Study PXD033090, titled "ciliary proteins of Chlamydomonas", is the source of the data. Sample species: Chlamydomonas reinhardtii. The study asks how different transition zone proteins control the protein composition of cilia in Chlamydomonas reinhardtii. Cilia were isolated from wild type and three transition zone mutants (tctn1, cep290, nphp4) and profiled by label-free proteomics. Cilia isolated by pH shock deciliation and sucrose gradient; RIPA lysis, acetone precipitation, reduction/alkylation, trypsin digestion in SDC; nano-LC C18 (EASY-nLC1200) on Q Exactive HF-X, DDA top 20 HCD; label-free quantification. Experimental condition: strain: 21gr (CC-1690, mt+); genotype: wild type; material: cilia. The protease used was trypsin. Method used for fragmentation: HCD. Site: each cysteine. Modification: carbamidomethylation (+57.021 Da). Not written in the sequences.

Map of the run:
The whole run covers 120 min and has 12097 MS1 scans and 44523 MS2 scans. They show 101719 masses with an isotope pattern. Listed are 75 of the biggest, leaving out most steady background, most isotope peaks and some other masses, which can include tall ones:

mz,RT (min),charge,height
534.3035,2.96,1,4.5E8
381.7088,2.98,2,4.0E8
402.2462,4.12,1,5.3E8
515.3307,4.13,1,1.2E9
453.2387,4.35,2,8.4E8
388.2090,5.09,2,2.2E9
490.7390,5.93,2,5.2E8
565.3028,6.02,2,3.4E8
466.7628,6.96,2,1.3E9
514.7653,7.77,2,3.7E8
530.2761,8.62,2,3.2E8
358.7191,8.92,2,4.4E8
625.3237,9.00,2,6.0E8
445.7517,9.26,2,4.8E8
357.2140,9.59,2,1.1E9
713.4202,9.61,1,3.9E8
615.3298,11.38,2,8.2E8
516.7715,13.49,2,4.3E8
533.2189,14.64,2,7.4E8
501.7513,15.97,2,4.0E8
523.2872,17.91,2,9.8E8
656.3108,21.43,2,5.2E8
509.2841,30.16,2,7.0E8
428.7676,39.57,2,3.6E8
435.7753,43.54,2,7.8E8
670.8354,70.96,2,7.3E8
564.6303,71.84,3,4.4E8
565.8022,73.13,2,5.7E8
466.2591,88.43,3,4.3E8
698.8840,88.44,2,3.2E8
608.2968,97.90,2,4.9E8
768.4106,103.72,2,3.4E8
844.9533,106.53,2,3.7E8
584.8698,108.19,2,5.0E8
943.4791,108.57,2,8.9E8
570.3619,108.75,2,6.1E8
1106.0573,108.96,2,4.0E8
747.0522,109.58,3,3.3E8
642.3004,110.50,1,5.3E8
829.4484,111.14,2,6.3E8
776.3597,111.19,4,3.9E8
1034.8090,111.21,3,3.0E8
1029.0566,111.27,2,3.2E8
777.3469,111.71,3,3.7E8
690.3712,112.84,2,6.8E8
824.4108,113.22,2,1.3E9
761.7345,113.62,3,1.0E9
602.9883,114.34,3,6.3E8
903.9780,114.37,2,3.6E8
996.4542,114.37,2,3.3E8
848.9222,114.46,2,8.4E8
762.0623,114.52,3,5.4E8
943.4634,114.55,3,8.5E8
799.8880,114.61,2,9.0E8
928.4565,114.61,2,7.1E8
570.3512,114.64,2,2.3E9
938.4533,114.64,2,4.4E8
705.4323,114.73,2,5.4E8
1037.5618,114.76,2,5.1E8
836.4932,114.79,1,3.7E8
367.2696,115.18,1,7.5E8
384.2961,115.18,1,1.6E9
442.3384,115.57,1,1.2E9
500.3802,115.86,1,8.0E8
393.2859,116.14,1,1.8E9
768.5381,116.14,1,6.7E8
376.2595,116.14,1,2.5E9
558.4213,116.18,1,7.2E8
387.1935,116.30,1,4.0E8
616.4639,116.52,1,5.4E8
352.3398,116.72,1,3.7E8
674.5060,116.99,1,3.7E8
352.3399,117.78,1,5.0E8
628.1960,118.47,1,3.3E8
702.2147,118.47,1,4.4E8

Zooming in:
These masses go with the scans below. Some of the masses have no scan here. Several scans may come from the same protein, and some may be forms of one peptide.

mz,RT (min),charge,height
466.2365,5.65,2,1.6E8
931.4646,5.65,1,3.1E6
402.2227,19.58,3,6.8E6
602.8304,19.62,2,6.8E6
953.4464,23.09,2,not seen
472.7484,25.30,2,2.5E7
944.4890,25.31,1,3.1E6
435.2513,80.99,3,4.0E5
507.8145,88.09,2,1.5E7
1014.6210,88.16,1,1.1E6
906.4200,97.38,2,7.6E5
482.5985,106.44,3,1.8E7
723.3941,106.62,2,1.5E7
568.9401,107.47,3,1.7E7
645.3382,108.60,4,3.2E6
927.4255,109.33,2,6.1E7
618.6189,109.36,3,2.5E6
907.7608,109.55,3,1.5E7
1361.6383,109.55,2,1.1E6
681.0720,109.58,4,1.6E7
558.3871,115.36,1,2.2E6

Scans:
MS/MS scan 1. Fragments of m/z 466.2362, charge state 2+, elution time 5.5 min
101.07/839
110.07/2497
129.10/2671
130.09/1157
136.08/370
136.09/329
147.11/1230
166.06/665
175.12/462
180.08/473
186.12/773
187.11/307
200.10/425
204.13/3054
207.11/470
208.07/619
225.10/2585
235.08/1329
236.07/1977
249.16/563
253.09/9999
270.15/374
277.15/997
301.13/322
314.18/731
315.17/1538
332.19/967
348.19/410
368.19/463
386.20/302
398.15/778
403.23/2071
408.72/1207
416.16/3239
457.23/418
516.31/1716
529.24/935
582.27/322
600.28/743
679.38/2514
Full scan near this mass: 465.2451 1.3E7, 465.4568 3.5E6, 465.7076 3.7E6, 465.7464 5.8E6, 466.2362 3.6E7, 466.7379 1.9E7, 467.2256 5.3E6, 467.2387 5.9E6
Annotated peaks:
* 147.11 = y1
* 204.13 = y2
* 332.19 = y3
* 403.23 = y4
* 516.31 = y5
* 679.38 = y6
* 408.72 = y7²⁺
* 253.09 = b2
* 416.16 = b3
* 529.24 = b4
* 600.28 = b5
* 129.10 = y1-H2O
* 130.09 = y1-NH3
* 186.12 = y2-H2O
* 187.11 = y2-NH3
* 314.18 = y3-H2O
* 315.17 = y3-NH3
* 386.20 = y4-NH3
* 235.08 = b2-H2O
* 398.15 = b3-H2O
* 582.27 = b5-H2O
* 225.10 = a2
* 457.23 = parent-H2O²⁺
* 200.10 = int(AQ)
* 249.16 = int(YL-CO)
* 277.15 = int(YL)
* 301.13 = int(HY)
* 348.19 = int(YLA)
* 101.07 = imm Q
* 110.07 = imm H
* 136.08 = imm Y
Matches:
1) DHYLAQGK [99%]
From: adenylate kinase (CHLRE_01g029750v5, A0A2K3E6L7)

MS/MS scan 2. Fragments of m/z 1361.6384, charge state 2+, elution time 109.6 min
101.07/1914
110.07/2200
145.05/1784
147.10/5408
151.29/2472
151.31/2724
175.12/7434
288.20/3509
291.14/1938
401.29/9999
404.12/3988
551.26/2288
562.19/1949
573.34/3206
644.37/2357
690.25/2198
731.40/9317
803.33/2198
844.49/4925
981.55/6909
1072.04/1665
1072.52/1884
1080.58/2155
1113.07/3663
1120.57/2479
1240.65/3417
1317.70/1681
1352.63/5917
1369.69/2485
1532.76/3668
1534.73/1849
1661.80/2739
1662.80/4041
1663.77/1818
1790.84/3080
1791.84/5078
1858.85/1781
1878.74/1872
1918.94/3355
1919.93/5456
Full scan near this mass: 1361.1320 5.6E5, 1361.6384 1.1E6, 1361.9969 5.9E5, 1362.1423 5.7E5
Annotated peaks:
* 175.12 = y1
* 288.20 = y2
* 401.29 = y3
* 573.34 = y5
* 644.37 = y6
* 731.40 = y7
* 844.49 = y8
* 981.55 = y9
* 1240.65 = y11
* 1369.69 = y12
* 1532.76 = y13
* 1661.80 = y14
* 1790.84 = y15
* 1918.94 = y16
* 562.19 = b5
* 690.25 = b6
* 803.33 = b7
* 1072.04 = y18-NH3²⁺
* 1352.63 = parent-NH3²⁺
* 404.12 = int(QCD)
* 101.07 = imm Q
* 110.07 = imm H
* 1662.80 = y14 M+1
* 1791.84 = y15 M+1
* 1919.93 = y16 M+1
Matches:
1) GTQCDQIKEEYECVHLSAGDLLR as its M+1 isotope [99%]
From: adenylate kinase (CHLRE_01g029750v5, A0A2K3E6L7)

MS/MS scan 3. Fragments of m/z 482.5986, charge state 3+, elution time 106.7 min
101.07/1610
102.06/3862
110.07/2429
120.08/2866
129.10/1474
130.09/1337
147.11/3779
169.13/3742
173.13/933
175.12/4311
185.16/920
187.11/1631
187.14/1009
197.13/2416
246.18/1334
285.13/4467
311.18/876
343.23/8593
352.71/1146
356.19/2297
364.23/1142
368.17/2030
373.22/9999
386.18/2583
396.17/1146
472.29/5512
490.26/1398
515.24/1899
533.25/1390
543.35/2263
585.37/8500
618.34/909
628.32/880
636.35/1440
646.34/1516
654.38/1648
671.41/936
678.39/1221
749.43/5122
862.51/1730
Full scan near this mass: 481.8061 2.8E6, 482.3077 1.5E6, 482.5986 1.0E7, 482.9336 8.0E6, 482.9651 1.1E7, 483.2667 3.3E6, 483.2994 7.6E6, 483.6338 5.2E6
Annotated peaks:
* 147.11 = y1
* 246.18 = y2
* 343.23 = y3
* 543.35 = y5
* 671.41 = y6
* 285.13 = b2
* 386.18 = b3
* 533.25 = b4
* 646.34 = b5
* 129.10 = y1-H2O
* 130.09 = y1-NH3
* 654.38 = y6-NH3
* 368.17 = b3-H2O
* 515.24 = b4-H2O
* 628.32 = b5-H2O
* 618.34 = a5
* 101.07 = imm Q
* 102.06 = imm E
* 110.07 = imm H
* 120.08 = imm F
Matches:
1) FHTFLEQSLPVK [99%]
From: adenylate kinase (CHLRE_01g029750v5, A0A2K3E6L7)
Likely interfering peptide: ILHSINALLVPTR, charge 3, m/z 482.97; its peaks: y1 175.12, b3 364.23, y3 373.22, y4 472.29, y5 585.37, b6 678.39, b7 749.43, b8 862.51

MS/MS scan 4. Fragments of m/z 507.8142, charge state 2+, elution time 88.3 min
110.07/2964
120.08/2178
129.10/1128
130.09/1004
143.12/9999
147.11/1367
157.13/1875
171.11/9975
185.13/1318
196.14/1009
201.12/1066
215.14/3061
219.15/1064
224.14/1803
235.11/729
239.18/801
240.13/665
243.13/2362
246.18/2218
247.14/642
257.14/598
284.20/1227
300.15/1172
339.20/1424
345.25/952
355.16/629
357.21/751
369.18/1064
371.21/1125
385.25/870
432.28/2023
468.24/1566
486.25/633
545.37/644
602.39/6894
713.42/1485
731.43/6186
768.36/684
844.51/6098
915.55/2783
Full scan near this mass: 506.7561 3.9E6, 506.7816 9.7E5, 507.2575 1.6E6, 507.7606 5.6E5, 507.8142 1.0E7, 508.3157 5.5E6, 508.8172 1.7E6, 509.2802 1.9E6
Annotated peaks:
* 147.11 = y1
* 246.18 = y2
* 345.25 = y3
* 432.28 = y4
* 545.37 = y5
* 602.39 = y6
* 731.43 = y7
* 844.51 = y8
* 915.55 = y9
* 171.11 = b2
* 284.20 = b3
* 129.10 = y1-H2O
* 130.09 = y1-NH3
* 713.42 = y7-H2O
* 357.21 = y7-H2O²⁺
* 143.12 = a2
* 157.13 = int(AL-CO)
* 185.13 = int(AL)
* 201.12 = int(LS)
* 215.14 = int(LE-CO)
* 243.13 = int(LE)
* 300.15 = int(LEG)
Matches:
1) VALEGLSVVK [99%]
From: adenylate kinase (CHLRE_01g029750v5, A0A2K3E6L7)

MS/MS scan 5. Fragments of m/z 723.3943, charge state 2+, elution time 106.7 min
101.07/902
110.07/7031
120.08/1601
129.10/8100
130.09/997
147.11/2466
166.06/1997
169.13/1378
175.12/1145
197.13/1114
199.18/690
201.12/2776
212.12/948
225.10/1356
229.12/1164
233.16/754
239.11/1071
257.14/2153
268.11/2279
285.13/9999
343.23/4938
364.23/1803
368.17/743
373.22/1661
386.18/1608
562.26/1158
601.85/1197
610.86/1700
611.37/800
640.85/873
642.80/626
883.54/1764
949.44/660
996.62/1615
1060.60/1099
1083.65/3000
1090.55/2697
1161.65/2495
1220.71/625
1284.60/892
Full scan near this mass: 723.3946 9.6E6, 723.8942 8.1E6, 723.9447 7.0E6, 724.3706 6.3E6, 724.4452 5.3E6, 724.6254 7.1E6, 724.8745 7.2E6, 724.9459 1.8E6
The same neutral mass as scan 3, at another charge and at about the same time. The peaks in common include that scan's b2, b3, y1 and y3.
Annotated peaks:
* 147.11 = y1
* 343.23 = y3
* 1060.60 = y9
* 1161.65 = y10
* 285.13 = b2
* 386.18 = b3
* 129.10 = y1-H2O
* 130.09 = y1-NH3
* 640.85 = y11-H2O²⁺
* 368.17 = b3-H2O
* 257.14 = a2
* 169.13 = int(PV-CO)
* 197.13 = int(PV)
* 201.12 = int(SL)
* 239.11 = int(HT)
* 101.07 = imm Q
* 110.07 = imm H
* 120.08 = imm F
Matches:
1) FHTFLEQSLPVK [90%]
From: adenylate kinase (CHLRE_01g029750v5, A0A2K3E6L7)

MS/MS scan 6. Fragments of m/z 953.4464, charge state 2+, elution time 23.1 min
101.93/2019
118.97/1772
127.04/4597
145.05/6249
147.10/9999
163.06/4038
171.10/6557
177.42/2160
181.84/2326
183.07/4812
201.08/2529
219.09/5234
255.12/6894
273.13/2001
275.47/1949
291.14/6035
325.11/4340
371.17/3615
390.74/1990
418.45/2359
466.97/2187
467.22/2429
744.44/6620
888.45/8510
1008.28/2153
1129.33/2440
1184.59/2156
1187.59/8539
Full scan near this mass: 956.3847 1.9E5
Annotated peaks: no ion series assigned
Matches: no confident match

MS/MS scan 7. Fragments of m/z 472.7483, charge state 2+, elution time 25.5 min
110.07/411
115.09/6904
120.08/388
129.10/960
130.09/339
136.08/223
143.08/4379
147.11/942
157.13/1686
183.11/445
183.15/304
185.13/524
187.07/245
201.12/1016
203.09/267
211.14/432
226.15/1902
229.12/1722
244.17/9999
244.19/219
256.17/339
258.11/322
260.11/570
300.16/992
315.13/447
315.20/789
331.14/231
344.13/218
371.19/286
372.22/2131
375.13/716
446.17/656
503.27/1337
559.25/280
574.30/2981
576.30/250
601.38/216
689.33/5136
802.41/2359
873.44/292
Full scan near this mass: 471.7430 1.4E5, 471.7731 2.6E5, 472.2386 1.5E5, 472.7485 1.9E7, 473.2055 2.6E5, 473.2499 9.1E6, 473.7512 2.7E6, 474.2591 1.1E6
Annotated peaks:
* 147.11 = y1
* 244.17 = y2
* 315.20 = y3
* 372.22 = y4
* 503.27 = y5
* 574.30 = y6
* 689.33 = y7
* 802.41 = y8
* 873.44 = y9
* 143.08 = b2
* 256.17 = b3
* 129.10 = y1-H2O
* 130.09 = y1-NH3
* 226.15 = y2-H2O
* 115.09 = a2
* 157.13 = int(AL-CO)
* 185.13 = int(AL)
* 187.07 = int(DA)
* 201.12 = int(LD-CO)
* 203.09 = int(AM)
* 229.12 = int(LD)
* 260.11 = int(AMG)
* 300.16 = int(ALD)
* 331.14 = int(AMGA)
* 375.13 = int(DAMG)
Matches:
1) AALDAMGAPK [99%]
From: adenylate kinase (CHLRE_01g029750v5, A0A2K3E6L7)

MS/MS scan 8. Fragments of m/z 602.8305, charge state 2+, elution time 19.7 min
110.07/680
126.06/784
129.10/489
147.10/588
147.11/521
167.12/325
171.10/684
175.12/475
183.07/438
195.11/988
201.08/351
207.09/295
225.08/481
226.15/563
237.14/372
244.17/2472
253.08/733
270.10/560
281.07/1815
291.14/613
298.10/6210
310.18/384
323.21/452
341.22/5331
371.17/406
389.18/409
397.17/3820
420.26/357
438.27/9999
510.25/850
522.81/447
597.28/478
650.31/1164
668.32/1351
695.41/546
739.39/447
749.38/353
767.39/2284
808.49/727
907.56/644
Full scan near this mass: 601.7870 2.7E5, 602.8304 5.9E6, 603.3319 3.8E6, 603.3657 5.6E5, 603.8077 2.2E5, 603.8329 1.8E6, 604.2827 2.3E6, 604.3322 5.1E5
Annotated peaks:
* 147.11 = y1
* 244.17 = y2
* 341.22 = y3
* 438.27 = y4
* 695.41 = y7
* 808.49 = y8
* 907.56 = y9
* 522.81 = y10²⁺
* 298.10 = b2
* 397.17 = b3
* 510.25 = b4
* 597.28 = b5
* 668.32 = b6
* 767.39 = b7
* 129.10 = y1-H2O
* 226.15 = y2-H2O
* 323.21 = y3-H2O
* 420.26 = y4-H2O
* 650.31 = b6-H2O
* 749.38 = b7-H2O
* 270.10 = a2
* 739.39 = a7
* 167.12 = int(PP-CO)
* 195.11 = int(PP)
* 237.14 = int(HV)
* 110.07 = imm H
Matches:
1) CHVISAVPPPK [99%]
From: adenylate kinase (CHLRE_01g029750v5, A0A2K3E6L7)

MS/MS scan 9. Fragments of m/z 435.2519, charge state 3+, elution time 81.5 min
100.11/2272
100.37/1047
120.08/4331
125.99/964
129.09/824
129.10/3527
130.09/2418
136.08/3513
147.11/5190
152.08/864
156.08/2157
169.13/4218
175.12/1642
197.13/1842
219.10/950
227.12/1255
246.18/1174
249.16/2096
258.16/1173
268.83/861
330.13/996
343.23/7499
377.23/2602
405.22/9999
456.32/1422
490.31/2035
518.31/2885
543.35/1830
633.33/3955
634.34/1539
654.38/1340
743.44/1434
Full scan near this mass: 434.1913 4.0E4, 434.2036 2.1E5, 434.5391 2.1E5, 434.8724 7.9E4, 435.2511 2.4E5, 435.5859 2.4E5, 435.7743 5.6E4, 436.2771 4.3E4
Annotated peaks:
* 147.11 = y1
* 246.18 = y2
* 343.23 = y3
* 456.32 = y4
* 543.35 = y5
* 258.16 = b2
* 405.22 = b3
* 518.31 = b4
* 633.33 = b5
* 129.10 = y1-H2O
* 130.09 = y1-NH3
* 654.38 = y6-NH3
* 377.23 = a3
* 490.31 = a4
* 169.13 = int(PV-CO)
* 197.13 = int(PV)
* 120.08 = imm F
Matches:
1) RTFLDQSLPVK [99%]
From: adenylate kinase (CHLRE_01g029750v5, A0A2K3E6L7)

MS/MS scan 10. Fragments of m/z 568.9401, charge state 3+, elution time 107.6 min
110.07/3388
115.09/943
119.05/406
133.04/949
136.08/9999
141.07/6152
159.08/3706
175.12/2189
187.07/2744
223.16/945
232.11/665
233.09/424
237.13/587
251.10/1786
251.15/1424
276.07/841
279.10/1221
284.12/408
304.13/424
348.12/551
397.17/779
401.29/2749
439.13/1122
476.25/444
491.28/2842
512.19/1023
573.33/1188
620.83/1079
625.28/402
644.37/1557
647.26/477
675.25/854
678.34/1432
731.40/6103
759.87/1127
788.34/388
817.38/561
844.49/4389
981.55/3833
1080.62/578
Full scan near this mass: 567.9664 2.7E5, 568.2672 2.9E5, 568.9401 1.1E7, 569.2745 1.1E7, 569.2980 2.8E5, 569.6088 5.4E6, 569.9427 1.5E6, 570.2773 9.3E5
Annotated peaks:
* 175.12 = y1
* 401.29 = y3
* 573.33 = y5
* 644.37 = y6
* 731.40 = y7
* 844.49 = y8
* 981.55 = y9
* 491.28 = y9²⁺
* 1080.62 = y10
* 620.83 = y11²⁺
* 678.34 = y12²⁺
* 759.87 = y13²⁺
* 817.38 = y14²⁺
* 187.07 = b2
* 159.08 = a2
* 223.16 = int(HL-CO)
* 237.13 = int(VH)
* 251.10 = int(DY-CO)
* 251.15 = int(HL)
* 276.07 = int(DC)
* 279.10 = int(DY)
* 397.17 = int(CVH)
* 439.13 = int(YDC)
* 512.19 = int(DCVH)
* 110.07 = imm H
* 133.04 = imm C(cam)
* 136.08 = imm Y
Matches:
1) ADYDCVHLSAGDLLR [99%]
From: adenylate kinase (CHLRE_01g029750v5, A0A2K3E6L7)

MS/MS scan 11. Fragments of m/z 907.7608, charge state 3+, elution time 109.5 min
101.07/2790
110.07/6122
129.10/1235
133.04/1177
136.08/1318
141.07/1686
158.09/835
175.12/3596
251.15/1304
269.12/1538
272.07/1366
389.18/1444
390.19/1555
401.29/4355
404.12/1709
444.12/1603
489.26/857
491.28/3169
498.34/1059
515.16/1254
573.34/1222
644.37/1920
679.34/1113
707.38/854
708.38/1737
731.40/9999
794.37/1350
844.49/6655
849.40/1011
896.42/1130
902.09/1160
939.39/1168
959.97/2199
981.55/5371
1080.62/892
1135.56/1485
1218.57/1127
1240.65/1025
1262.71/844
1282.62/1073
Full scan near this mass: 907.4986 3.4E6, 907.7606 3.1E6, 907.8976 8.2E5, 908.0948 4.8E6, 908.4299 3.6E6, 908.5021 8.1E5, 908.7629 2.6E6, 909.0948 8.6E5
Annotated peaks:
* 175.12 = y1
* 401.29 = y3
* 573.34 = y5
* 644.37 = y6
* 731.40 = y7
* 844.49 = y8
* 981.55 = y9
* 491.28 = y9²⁺
* 1080.62 = y10
* 1240.65 = y11
* 959.97 = y16²⁺
* 939.39 = b15²⁺
* 158.09 = y1-NH3
* 141.07 = b2-H2O
* 269.12 = b3-H2O
* 251.15 = int(HL)
* 404.12 = int(QCD)
* 101.07 = imm Q
* 110.07 = imm H
* 133.04 = imm C(cam)
* 136.08 = imm Y
Matches:
1) GTQCDQIKEEYECVHLSAGDLLR [90%]
From: adenylate kinase (CHLRE_01g029750v5, A0A2K3E6L7)

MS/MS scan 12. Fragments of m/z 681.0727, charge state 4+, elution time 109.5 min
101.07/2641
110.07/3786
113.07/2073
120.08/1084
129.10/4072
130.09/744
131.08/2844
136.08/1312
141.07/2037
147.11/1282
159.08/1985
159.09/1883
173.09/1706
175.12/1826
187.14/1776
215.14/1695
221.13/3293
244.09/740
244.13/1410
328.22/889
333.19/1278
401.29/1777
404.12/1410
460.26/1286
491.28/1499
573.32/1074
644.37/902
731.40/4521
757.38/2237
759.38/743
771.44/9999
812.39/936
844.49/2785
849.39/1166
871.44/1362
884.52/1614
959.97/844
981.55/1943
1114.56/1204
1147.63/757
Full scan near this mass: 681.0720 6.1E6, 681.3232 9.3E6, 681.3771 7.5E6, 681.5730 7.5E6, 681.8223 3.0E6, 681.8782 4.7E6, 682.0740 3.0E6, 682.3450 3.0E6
The same neutral mass as scan 11, at another charge and at about the same time. The peaks in common include that scan's y1, y3, y6, y7, y8, y9, y9²⁺ and y16²⁺.
Annotated peaks:
* 175.12 = y1
* 401.29 = y3
* 644.37 = y6
* 731.40 = y7
* 844.49 = y8
* 981.55 = y9
* 491.28 = y9²⁺
* 959.97 = y16²⁺
* 812.39 = y20³⁺
* 159.08 = b2
* 141.07 = b2-H2O
* 131.08 = a2
* 244.09 = int(AGD)
* 404.12 = int(QCD)
* 101.07 = imm Q
* 110.07 = imm H
* 136.08 = imm Y
Matches:
1) GTQCDQIKEEYECVHLSAGDLLR [90%]
From: adenylate kinase (CHLRE_01g029750v5, A0A2K3E6L7)

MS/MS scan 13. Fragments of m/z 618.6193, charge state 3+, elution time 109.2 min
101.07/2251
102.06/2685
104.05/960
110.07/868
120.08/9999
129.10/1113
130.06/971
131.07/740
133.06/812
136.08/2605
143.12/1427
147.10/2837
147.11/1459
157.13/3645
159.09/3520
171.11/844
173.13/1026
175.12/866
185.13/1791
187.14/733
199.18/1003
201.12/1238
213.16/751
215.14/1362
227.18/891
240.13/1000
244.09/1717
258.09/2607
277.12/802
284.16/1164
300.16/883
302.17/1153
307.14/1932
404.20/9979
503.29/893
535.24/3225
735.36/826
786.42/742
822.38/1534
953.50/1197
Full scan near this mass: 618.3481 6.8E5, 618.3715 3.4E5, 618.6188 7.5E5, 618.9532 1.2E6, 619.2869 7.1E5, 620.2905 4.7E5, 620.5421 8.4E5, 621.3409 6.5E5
Annotated peaks:
* 147.11 = y1
* 307.14 = y2
* 404.20 = y3
* 535.24 = y4
* 735.36 = y6
* 822.38 = y7
* 185.13 = b2
* 300.16 = b3
* 129.10 = y1-H2O
* 157.13 = a2
* 173.13 = int(SI-CO)
* 201.12 = int(SI)
* 244.09 = int(DQ)
* 258.09 = int(PC)
* 277.12 = int(FE)
* 101.07 = imm Q
* 102.06 = imm E
* 104.05 = imm M
* 120.08 = imm F
Matches:
1) ALDQAEQFESSIMPCK [99%]
From: adenylate kinase (CHLRE_01g029750v5, A0A2K3E6L7)

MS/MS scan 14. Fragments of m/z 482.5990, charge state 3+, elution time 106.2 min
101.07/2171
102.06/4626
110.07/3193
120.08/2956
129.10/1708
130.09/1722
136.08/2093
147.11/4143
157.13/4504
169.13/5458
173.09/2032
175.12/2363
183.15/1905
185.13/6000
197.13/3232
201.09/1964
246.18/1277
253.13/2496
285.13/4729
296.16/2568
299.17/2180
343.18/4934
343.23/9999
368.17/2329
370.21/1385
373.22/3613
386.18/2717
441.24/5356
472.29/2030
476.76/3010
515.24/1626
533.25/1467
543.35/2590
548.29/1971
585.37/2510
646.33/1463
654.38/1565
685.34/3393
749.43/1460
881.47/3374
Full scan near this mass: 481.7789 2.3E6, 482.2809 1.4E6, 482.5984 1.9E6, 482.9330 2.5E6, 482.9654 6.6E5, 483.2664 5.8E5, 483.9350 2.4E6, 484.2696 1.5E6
Same neutral mass as scan 5, at another charge. The peaks in common include scan 5's b2, b3, y1 and y3.
Annotated peaks:
* 147.11 = y1
* 246.18 = y2
* 343.23 = y3
* 543.35 = y5
* 285.13 = b2
* 386.18 = b3
* 533.25 = b4
* 646.33 = b5
* 129.10 = y1-H2O
* 130.09 = y1-NH3
* 654.38 = y6-NH3
* 368.17 = b3-H2O
* 515.24 = b4-H2O
* 101.07 = imm Q
* 102.06 = imm E
* 110.07 = imm H
* 120.08 = imm F
Matches:
1) FHTFLEQSLPVK [99%]
From: adenylate kinase (CHLRE_01g029750v5, A0A2K3E6L7)
Likely interfering peptide: ILHSINALLVPTR, charge 3, m/z 482.97; its peaks: y1 175.12, y3 373.22, y4 472.29, y5 585.37, b7 749.43

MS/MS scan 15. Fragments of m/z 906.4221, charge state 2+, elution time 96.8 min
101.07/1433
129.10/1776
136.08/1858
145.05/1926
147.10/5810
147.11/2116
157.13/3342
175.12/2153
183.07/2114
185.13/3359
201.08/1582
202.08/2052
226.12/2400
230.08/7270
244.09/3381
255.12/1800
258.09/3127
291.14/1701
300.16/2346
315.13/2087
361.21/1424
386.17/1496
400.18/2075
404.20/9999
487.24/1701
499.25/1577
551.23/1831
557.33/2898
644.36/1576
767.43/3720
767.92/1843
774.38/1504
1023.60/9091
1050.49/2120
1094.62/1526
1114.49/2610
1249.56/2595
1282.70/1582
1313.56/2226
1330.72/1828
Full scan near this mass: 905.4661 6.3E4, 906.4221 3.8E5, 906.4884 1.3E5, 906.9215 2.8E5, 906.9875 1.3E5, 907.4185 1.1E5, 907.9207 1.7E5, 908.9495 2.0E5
Annotated peaks:
* 147.11 = y1
* 404.20 = y3
* 551.23 = y4
* 1114.49 = y9
* 185.13 = b2
* 300.16 = b3
* 499.25 = b5
* 129.10 = y1-H2O
* 487.24 = y4-CH4SO
* 774.38 = y7-CH4SO
* 1050.49 = y9-CH4SO
* 157.13 = a2
* 315.13 = int(DQA)
* 386.17 = int(DQAA)
* 101.07 = imm Q
Matches:
1) ALDQAAQFESSIM[Oxidation]PCK [90%]
From: adenylate kinase (CHLRE_01g029750v5, A0A2K3E6L7)
Likely interfering peptide: DNLGYTDEEMSPVDVK, charge 2, m/z 906.41; its peaks: b2 230.08, y3 361.21, b4 400.18, y5 557.33, y6 644.36, y11 1249.56

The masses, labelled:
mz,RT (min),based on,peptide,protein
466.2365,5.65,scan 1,DHYLAQGK,adenylate kinase (A0A2K3E6L7)
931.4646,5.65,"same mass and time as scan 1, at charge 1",DHYLAQGK,adenylate kinase (A0A2K3E6L7)
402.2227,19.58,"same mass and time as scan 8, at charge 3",CHVISAVPPPK,adenylate kinase (A0A2K3E6L7)
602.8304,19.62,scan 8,CHVISAVPPPK,adenylate kinase (A0A2K3E6L7)
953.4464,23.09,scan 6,unknown,-
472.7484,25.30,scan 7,AALDAMGAPK,adenylate kinase (A0A2K3E6L7)
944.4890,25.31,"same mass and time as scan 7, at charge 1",AALDAMGAPK,adenylate kinase (A0A2K3E6L7)
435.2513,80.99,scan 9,RTFLDQSLPVK,adenylate kinase (A0A2K3E6L7)
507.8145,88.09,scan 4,VALEGLSVVK,adenylate kinase (A0A2K3E6L7)
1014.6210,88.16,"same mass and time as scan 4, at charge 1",VALEGLSVVK,adenylate kinase (A0A2K3E6L7)
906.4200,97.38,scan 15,ALDQAAQFESSIM[Oxidation]PCK,adenylate kinase (A0A2K3E6L7)
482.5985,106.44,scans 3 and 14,FHTFLEQSLPVK,adenylate kinase (A0A2K3E6L7)
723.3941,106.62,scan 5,FHTFLEQSLPVK,adenylate kinase (A0A2K3E6L7)
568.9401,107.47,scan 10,ADYDCVHLSAGDLLR,adenylate kinase (A0A2K3E6L7)
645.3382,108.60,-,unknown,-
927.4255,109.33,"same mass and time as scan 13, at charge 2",ALDQAEQFESSIMPCK,adenylate kinase (A0A2K3E6L7)
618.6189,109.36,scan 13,ALDQAEQFESSIMPCK,adenylate kinase (A0A2K3E6L7)
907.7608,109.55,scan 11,GTQCDQIKEEYECVHLSAGDLLR,adenylate kinase (A0A2K3E6L7)
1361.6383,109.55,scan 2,GTQCDQIKEEYECVHLSAGDLLR as its M+1 isotope,adenylate kinase (A0A2K3E6L7)
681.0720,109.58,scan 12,GTQCDQIKEEYECVHLSAGDLLR,adenylate kinase (A0A2K3E6L7)
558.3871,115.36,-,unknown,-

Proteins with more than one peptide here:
- Scans 1, 2, 3, 4, 5, 7, 8, 9, 10, 11, 12, 13, 14 and 15: 10 peptides of adenylate kinase (CHLRE_01g029750v5, A0A2K3E6L7). These scans cover residues 368-383, 421-431, 514-536, 588-603, 1091-1109, 1117-1126, 1284-1295, 1581-1595 and 1737-1746 of its 1747 residues.